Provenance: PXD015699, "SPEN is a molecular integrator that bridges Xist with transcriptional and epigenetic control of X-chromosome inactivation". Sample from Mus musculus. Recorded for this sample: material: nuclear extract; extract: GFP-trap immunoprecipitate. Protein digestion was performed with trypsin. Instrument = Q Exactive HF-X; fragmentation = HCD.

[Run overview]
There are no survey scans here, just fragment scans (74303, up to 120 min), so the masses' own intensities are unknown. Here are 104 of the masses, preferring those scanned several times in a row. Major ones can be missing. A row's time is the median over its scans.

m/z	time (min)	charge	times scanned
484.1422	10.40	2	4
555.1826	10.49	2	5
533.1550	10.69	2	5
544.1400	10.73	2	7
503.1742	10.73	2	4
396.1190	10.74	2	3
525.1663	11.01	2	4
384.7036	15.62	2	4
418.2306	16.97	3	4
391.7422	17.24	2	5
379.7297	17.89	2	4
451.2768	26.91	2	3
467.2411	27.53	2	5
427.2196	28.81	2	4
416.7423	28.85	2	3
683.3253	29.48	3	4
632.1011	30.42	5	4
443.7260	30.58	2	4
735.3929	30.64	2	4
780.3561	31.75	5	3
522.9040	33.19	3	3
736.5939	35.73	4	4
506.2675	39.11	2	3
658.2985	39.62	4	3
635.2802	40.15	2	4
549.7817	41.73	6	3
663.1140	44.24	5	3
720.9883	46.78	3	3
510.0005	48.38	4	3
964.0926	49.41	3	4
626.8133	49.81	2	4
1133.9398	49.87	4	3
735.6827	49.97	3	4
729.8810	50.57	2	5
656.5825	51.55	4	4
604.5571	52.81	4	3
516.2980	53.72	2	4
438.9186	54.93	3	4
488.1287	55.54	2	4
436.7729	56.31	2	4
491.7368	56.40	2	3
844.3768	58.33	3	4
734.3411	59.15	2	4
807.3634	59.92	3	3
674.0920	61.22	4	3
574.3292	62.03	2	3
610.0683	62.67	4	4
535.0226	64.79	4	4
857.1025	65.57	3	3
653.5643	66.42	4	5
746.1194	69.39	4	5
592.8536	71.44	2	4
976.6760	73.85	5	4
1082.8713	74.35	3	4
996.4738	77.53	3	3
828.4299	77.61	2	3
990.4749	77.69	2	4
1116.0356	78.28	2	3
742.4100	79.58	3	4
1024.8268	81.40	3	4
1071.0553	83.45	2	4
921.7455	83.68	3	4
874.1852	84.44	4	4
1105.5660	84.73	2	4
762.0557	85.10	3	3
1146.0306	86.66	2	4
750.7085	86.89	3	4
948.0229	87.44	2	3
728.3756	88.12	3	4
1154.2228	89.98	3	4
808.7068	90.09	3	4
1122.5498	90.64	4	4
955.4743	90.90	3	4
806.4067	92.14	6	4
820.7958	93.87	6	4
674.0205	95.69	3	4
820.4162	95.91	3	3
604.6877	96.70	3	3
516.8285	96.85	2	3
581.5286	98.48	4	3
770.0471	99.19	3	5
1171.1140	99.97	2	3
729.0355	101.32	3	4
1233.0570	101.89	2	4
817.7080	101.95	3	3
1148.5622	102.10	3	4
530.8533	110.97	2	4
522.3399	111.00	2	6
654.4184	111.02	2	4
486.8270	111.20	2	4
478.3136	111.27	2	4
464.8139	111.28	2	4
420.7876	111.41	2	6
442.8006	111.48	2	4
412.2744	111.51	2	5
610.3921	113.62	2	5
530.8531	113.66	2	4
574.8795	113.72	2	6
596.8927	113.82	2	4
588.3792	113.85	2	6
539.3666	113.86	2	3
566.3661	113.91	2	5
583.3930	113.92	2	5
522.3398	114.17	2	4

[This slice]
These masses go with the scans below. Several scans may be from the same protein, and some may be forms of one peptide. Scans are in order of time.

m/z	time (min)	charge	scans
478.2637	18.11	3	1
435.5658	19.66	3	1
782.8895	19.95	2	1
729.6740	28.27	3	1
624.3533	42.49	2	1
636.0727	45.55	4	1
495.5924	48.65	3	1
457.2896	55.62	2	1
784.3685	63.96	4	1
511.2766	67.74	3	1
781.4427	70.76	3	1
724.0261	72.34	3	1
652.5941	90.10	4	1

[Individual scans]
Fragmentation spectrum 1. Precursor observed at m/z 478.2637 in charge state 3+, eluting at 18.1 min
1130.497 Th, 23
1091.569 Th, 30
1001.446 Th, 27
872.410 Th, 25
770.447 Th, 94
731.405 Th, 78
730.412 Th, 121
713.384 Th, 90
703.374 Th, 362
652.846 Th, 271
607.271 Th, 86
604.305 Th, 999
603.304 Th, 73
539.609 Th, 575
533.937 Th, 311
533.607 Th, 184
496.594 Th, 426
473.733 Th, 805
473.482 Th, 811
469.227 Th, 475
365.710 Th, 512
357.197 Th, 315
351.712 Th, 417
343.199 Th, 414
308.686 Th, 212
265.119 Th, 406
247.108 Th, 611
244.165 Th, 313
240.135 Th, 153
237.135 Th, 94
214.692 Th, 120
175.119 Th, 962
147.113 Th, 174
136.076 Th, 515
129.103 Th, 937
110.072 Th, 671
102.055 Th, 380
Top candidate: KGRPPGHVLSNDR
Probability: 0.90
Next best: none
Fragment annotation:
  175.119 y1
  604.305 y5
  703.374 y6
  1091.569 y10
  652.846 y12^2
  730.412 b7
  365.710 b7^2
  713.384 b7-NH3
  357.197 b7-NH3^2
  110.072 H immonium

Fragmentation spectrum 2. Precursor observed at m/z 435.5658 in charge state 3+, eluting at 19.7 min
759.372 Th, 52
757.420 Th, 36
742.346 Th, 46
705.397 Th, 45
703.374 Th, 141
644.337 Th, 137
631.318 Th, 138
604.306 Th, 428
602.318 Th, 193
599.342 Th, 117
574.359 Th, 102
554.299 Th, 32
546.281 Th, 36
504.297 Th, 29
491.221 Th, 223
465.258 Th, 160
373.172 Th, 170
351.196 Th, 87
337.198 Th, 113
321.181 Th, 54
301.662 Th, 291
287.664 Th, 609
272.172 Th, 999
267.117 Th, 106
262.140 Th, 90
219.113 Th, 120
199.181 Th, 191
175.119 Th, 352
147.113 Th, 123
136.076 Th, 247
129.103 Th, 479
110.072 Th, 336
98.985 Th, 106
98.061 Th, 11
Relative to scan 1, this peptide measures about 128.09 Da lighter. Recurring here: that scan's y1, y5 and y6. Moved by the same mass, divided by the ion's charge: that scan's b7 to 602.318 (b6 here), b7^2 to 301.662 (b6^2 here).
Top candidate: GRPPGHVLSNDR
Probability: 0.99
Next best: none
Fragment annotation:
  175.119 y1
  491.221 y4
  604.306 y5
  703.374 y6
  546.281 y10^2
  465.258 b5
  602.318 b6
  301.662 b6^2
  351.196 b7^2
  504.297 internal-PGHVL
  110.072 H immonium

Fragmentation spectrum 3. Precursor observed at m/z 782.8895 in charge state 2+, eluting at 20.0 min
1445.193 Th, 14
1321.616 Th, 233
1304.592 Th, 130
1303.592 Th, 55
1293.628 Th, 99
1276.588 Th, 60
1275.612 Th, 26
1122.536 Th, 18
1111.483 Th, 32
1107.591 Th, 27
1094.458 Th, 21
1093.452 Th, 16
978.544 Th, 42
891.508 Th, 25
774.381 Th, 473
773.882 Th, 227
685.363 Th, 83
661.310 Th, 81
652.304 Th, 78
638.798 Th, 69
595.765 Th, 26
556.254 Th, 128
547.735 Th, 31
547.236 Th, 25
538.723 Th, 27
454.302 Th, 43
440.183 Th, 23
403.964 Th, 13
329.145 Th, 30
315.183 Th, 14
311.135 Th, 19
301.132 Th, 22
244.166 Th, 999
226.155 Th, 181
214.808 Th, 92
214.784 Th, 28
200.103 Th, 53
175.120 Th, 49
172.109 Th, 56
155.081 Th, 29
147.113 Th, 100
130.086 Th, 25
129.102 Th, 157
Top candidate: QAEEESHRGSPIPK
Probability: 0.99
Next best: none
Fragment annotation:
  147.113 y1
  244.166 y2
  454.302 y4
  891.508 y8
  978.544 y9
  1107.591 y10
  200.103 b2
  329.145 b3
  1111.483 b10
  1321.616 b12
  661.310 b12^2
  129.102 y1-H2O
  130.086 y1-NH3
  226.155 y2-H2O
  311.135 b3-H2O
  440.183 b4-H2O
  1094.458 b10-NH3
  547.236 b10-H2O^2
  547.735 b10-NH3^2
  595.765 b11-H2O^2
  1303.592 b12-H2O
  1304.592 b12-NH3
  652.304 b12-H2O^2
  172.109 a2
  773.882 parent-H2O^2
  774.381 parent-NH3^2

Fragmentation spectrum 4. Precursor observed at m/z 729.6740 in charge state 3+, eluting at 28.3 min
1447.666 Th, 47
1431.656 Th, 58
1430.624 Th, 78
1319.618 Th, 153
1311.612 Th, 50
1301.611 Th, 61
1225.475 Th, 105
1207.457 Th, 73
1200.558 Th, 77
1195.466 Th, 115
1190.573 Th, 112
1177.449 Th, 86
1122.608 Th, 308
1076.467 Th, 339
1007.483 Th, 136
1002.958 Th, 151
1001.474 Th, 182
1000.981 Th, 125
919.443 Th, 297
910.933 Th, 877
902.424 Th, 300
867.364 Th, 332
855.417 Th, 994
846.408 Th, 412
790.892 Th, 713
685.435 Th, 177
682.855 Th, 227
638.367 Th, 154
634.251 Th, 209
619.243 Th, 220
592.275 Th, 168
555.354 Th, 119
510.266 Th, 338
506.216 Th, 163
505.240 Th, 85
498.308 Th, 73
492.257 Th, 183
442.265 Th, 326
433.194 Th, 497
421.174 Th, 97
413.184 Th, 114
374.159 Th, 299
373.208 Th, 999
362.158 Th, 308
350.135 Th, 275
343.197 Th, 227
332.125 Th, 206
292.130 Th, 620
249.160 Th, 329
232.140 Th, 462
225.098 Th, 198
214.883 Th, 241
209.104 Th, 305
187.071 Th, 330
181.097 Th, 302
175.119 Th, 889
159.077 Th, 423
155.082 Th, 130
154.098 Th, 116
Top candidate: DAYQESENGAFLSHKHPEK
Probability: 0.99
Next best: none
Fragment annotation:
  373.208 y3
  510.266 y4
  638.367 y5
  1122.608 y9
  682.855 y12^2
  790.892 y14^2
  855.417 y15^2
  919.443 y16^2
  1000.981 y17^2
  187.071 b2
  350.135 b3
  492.257 y4-H2O
  846.408 y15-H2O^2
  910.933 y16-NH3^2
  332.125 b3-H2O
  1195.466 b11-NH3
  159.077 a2
  225.098 internal-SH
  292.130 internal-YQ
  421.174 internal-YQE

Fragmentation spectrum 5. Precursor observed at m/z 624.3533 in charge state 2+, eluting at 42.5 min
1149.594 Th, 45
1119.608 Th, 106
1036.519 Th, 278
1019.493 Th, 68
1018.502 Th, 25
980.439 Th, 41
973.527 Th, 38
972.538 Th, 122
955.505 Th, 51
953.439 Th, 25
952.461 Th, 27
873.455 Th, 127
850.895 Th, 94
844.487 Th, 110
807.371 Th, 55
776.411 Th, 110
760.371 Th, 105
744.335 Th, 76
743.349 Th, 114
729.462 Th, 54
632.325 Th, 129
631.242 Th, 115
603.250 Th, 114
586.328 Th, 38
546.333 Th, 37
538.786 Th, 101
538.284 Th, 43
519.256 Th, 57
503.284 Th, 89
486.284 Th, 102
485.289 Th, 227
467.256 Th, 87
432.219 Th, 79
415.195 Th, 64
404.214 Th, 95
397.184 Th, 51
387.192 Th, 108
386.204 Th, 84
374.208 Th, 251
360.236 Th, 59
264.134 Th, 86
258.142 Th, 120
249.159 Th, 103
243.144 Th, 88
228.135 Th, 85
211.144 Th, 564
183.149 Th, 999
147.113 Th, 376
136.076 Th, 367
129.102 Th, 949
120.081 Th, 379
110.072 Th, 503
Top candidate: KFQDLLVQEK
Probability: 0.99
Next best: none
Fragment annotation:
  147.113 y1
  404.214 y3
  503.284 y4
  729.462 y6
  1119.608 y9
  519.256 b4
  844.487 b7
  972.538 b8
  129.102 y1-H2O
  258.142 y2-H2O
  386.204 y3-H2O
  387.192 y3-NH3
  955.505 y8-NH3
  120.081 F immonium

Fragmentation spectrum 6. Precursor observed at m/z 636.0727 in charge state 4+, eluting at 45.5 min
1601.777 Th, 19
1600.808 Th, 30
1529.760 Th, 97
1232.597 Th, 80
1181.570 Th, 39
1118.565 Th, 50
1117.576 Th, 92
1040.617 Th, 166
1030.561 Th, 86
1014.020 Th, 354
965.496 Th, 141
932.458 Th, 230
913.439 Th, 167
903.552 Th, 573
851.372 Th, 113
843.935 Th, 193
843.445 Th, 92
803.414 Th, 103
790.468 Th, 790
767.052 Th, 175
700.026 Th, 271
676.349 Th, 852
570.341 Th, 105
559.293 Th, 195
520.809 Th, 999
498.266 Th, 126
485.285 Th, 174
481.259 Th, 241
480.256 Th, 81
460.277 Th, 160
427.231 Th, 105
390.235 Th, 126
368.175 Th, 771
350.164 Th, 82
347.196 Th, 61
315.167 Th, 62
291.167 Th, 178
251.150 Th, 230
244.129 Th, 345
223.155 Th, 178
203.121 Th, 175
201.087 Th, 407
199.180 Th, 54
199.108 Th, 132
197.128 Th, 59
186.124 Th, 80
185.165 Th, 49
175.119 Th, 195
Top candidate: SGVAEAPGGSKAPSIDGKEDLDLAEK
Probability: 0.99
Next best: none
Fragment annotation:
  347.196 y3
  460.277 y4
  803.414 y7
  932.458 y8
  1117.576 y10
  559.293 y10^2
  1232.597 y11
  1529.760 y14
  1600.808 y15
  965.496 y19^2
  1014.020 y20^2
  676.349 y20^3
  700.026 y21^3
  244.129 b3
  315.167 b4
  427.231 internal-PGGSK
  498.266 internal-PGGSKA
Apparently also in the isolation window: MVHILTSVVGSK/2 at m/z 635.86, with y3 291.167, b3 368.175, y4 390.235, b4 481.259, y8 790.468, y9 903.552, y10 1040.617

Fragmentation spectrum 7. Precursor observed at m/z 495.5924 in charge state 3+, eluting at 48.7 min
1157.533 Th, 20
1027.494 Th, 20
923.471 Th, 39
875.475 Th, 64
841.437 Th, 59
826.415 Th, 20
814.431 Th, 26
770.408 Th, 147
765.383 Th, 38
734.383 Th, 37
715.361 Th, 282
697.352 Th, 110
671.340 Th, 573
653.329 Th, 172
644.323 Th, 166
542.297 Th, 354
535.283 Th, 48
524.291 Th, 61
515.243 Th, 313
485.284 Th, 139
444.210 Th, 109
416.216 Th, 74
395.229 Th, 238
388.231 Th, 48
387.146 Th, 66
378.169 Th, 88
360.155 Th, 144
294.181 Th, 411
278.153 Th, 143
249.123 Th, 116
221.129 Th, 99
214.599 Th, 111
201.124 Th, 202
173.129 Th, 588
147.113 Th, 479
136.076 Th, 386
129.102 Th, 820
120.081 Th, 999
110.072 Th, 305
Top candidate: SLKEGEAVEFTFK
Probability: 0.99
Next best: none
Fragment annotation:
  147.113 y1
  294.181 y2
  395.229 y3
  542.297 y4
  671.340 y5
  770.408 y6
  201.124 b2
  644.323 b6
  715.361 b7
  814.431 b8
  129.102 y1-H2O
  524.291 y4-H2O
  653.329 y5-H2O
  697.352 b7-H2O
  173.129 a2
  221.129 internal-FT-CO
  249.123 internal-FT
  360.155 internal-EFT-H2O
  378.169 internal-EFT
  444.210 internal-KEGE
  120.081 F immonium

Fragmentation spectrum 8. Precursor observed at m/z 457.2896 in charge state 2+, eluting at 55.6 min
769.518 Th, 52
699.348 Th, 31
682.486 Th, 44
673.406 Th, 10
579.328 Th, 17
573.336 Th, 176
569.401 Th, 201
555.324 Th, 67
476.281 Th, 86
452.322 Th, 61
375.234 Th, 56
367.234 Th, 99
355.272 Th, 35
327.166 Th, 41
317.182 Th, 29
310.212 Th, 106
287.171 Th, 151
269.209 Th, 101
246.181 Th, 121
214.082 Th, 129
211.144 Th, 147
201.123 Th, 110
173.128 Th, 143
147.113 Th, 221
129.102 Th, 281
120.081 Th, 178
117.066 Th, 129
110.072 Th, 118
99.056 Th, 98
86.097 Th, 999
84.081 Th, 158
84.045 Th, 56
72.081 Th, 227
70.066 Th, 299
Top candidate: GSSLIPLVK
Probability: 0.99
Next best: none
Fragment annotation:
  147.113 y1
  246.181 y2
  569.401 y5
  682.486 y6
  769.518 y7
  129.102 y1-H2O
  214.082 b3-H2O
  327.166 b4-H2O
  117.066 a2
  173.128 internal-SL-CO
  201.123 internal-SL
  211.144 internal-IP
  310.212 internal-PLV
  70.066 P immonium
  72.081 V immonium
  84.081 K-NH3 immonium
  86.097 L/I immonium

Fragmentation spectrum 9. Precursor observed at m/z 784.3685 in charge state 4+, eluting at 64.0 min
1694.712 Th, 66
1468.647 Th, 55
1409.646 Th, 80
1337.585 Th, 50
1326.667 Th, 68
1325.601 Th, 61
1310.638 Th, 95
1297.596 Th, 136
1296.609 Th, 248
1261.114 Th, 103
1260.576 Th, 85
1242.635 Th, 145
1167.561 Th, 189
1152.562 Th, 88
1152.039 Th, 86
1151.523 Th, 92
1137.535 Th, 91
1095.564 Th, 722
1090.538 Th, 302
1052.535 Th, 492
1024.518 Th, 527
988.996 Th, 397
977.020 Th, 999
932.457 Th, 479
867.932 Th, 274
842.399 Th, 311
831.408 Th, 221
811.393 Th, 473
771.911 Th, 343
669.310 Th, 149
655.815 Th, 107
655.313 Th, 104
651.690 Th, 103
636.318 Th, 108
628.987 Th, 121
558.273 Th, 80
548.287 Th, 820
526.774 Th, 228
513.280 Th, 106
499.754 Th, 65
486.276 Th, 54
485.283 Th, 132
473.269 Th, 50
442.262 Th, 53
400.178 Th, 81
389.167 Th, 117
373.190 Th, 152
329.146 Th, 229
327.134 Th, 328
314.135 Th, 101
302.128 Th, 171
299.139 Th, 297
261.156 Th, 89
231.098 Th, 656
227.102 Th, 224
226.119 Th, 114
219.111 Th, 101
Top candidate: TEASPESMLSPSHGSNLIEDPLEAETQHK
Probability: 0.90
Next best: none
Fragment annotation:
  513.280 y4
  842.399 y7
  1052.535 y9
  526.774 y9^2
  1167.561 y10
  1296.609 y11
  231.098 b2
  389.167 b4

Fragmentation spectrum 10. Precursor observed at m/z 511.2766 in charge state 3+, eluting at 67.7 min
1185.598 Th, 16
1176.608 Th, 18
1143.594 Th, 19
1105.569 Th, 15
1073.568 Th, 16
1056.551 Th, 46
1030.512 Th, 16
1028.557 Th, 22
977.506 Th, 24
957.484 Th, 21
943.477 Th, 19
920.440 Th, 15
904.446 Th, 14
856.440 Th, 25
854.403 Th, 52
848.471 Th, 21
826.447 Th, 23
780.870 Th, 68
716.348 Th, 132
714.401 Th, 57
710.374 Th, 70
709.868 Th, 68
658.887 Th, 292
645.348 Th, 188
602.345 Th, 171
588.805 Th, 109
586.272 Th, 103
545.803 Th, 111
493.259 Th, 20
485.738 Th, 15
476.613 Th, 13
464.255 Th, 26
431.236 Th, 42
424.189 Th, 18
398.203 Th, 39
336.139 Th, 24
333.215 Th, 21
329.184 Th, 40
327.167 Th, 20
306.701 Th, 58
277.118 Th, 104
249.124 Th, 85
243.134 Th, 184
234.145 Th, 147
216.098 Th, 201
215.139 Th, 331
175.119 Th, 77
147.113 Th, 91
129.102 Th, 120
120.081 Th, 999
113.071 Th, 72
Top candidate: LELAQELRDMVSK
Probability: 0.99
Next best: none
Fragment annotation:
  147.113 y1
  234.145 y2
  333.215 y3
  464.255 y4
  848.471 y7
  977.506 y8
  1105.569 y9
  1176.608 y10
  588.805 y10^2
  645.348 y11^2
  709.868 y12^2
  243.134 b2
  129.102 y1-H2O
  215.139 a2
  710.374 y12^2+i

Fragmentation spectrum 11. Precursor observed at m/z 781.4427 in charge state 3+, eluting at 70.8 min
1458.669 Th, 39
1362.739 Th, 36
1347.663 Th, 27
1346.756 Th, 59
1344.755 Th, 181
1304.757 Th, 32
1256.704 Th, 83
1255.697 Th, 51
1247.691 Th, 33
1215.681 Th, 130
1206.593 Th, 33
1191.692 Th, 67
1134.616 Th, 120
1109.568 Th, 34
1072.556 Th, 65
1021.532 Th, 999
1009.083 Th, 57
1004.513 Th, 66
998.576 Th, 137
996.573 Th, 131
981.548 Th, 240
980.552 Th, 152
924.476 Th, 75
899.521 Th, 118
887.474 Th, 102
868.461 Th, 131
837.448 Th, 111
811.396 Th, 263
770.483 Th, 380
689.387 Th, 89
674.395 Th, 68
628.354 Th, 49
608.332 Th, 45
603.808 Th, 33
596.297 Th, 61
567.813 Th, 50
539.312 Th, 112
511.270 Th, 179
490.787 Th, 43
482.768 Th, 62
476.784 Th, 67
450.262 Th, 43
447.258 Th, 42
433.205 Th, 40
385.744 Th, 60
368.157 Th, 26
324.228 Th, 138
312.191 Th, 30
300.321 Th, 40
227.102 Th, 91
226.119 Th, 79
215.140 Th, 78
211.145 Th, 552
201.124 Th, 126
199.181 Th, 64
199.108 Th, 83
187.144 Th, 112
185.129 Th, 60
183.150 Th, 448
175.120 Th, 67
Top candidate: QPVKPTYAIPIIPITNSSQFK
Probability: 0.90
Next best: none
Fragment annotation:
  811.396 y7
  924.476 y8
  1021.532 y9
  511.270 y9^2
  1134.616 y10
  567.813 y10^2
  1247.691 y11
  1344.755 y12
  226.119 b2
  998.576 b9
  1004.513 y9-NH3
  868.461 b8-NH3
  980.552 b9-H2O
  981.548 b9-NH3
  490.787 b9-H2O^2
  539.312 b10-H2O^2
  1304.757 b12-NH3
  183.150 internal-IP-CO
  187.144 internal-IT-CO
  199.108 internal-PT
  211.145 internal-IP
  215.140 internal-IT
  312.191 internal-PIT
  324.228 internal-IPI
Apparently also in the isolation window: IAIQHLDKISDKVLVDINNPEPLIQTAK/4 at m/z 782.19, with b2 185.129, y4 447.258, y7 770.483, y8 899.521, y9 996.573

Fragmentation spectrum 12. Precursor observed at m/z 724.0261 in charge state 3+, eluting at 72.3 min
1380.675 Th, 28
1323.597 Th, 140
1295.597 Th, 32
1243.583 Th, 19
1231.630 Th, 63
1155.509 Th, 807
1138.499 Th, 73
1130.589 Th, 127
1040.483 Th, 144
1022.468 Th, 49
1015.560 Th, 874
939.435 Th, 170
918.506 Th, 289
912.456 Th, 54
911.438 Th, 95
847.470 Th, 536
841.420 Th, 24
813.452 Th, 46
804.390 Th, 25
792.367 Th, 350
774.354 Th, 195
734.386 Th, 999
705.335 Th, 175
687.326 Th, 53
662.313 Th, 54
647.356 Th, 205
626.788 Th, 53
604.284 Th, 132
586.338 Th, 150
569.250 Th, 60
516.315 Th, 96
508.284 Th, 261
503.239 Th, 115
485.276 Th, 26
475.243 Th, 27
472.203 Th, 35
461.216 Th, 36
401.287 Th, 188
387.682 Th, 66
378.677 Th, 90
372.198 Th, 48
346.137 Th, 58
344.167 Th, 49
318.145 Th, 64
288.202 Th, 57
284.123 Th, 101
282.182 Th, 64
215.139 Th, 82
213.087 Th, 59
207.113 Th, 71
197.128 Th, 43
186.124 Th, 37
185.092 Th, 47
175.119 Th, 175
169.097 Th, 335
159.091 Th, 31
Top candidate: RSQMTTSFTDPAISMDLLR
Probability: 0.99
Next best: none
Fragment annotation:
  175.119 y1
  288.202 y2
  401.287 y3
  516.315 y4
  647.356 y5
  734.386 y6
  847.470 y7
  918.506 y8
  1015.560 y9
  508.284 y9^2
  1130.589 y10
  1231.630 y11
  372.198 b3
  503.239 b4
  604.284 b5
  705.335 b6
  792.367 b7
  939.435 b8
  1040.483 b9
  1155.509 b10
  626.788 b11^2
  1323.597 b12
  687.326 b6-H2O
  344.167 b6-H2O^2
  774.354 b7-H2O
  387.682 b7-H2O^2
  461.216 b8-H2O^2
  1022.468 b9-H2O
  569.250 b10-H2O^2
  475.243 a4
  911.438 a8
  1295.597 a12
  169.097 internal-PA
  185.092 internal-DP-CO
  213.087 internal-DP
  282.182 internal-PAI
  284.123 internal-DPA

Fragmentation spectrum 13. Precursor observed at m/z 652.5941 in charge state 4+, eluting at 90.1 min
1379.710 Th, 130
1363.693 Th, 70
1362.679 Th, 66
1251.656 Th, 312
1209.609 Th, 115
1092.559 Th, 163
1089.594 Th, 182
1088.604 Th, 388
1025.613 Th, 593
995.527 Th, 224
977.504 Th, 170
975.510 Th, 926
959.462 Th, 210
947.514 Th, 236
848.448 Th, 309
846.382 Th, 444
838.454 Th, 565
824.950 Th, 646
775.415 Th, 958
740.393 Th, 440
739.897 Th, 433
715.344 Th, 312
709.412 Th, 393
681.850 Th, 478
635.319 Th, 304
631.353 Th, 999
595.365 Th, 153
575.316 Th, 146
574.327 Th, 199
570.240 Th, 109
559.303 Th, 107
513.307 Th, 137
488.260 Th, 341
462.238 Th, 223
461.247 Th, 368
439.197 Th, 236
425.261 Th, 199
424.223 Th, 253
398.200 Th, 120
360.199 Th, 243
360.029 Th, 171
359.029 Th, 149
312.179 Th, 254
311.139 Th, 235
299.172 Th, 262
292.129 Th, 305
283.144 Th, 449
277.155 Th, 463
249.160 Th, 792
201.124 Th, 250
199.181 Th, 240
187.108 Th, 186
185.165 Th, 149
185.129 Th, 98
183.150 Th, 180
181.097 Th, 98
Top candidate: LYFYQMLVAVQYLHENGIIHR
Probability: 0.99
Next best: none
Fragment annotation:
  312.179 y2
  425.261 y3
  595.365 y5
  709.412 y6
  838.454 y7
  975.510 y8
  488.260 y8^2
  1088.604 y9
  1251.656 y10
  1379.710 y11
  739.897 y12^2
  775.415 y13^2
  824.950 y14^2
  1092.559 y18^2
  277.155 b2
  424.223 b3
  715.344 b5
  846.382 b6
  959.462 b7
  1362.679 y11-NH3
  681.850 y11-NH3^2
  249.160 a2
  283.144 internal-YF-CO
  292.129 internal-YQ
  299.172 internal-AVQ
  311.139 internal-YF
  439.197 internal-FYQ
  462.238 internal-AVQY
  570.240 internal-FYQM
  740.393 y12^2+i
  1363.693 y11-NH3+i

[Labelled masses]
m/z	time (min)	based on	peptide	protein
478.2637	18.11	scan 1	KGRPPGHVLSNDR	Dnttip1
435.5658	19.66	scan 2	GRPPGHVLSNDR	Dnttip1
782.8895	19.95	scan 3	QAEEESHRGSPIPK	Dnttip1
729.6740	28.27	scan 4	DAYQESENGAFLSHKHPEK	Arid5b
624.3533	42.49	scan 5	KFQDLLVQEK	Chek2
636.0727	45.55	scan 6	SGVAEAPGGSKAPSIDGKEDLDLAEK	Brd8
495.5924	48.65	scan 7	SLKEGEAVEFTFK	Lin28a
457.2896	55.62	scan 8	GSSLIPLVK	Epc1
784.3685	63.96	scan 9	TEASPESMLSPSHGSNLIEDPLEAETQHK	Brd8
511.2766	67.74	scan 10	LELAQELRDMVSK	Cul7
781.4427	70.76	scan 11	QPVKPTYAIPIIPITNSSQFK	Epc1
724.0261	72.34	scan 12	RSQMTTSFTDPAISMDLLR	Dnttip1
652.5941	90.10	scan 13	LYFYQMLVAVQYLHENGIIHR	Chek2

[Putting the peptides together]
- Scans 1, 2, 3 and 12: 4 peptides of Deoxynucleotidyltransferase terminal-interacting protein 1 (Dnttip1, Q99LB0). These scans cover residues 53-71, 151-164 and 167-179 of its 328 residues.
- Scans 5 and 13: 2 peptides of Serine/threonine-protein kinase Chk2 (Chek2, Q9Z265). These scans cover residues 330-350 and 498-507 of its 546 residues.
- Scans 6 and 9: 2 peptides of Bromodomain-containing protein 8 (Brd8, Q8R3B7). These scans cover residues 447-472 and 649-677 of its 951 residues.
- Scans 8 and 11: 2 peptides of Enhancer of polycomb homolog 1 (Epc1, Q8C9X6). These scans cover residues 187-195 and 291-311 of its 813 residues.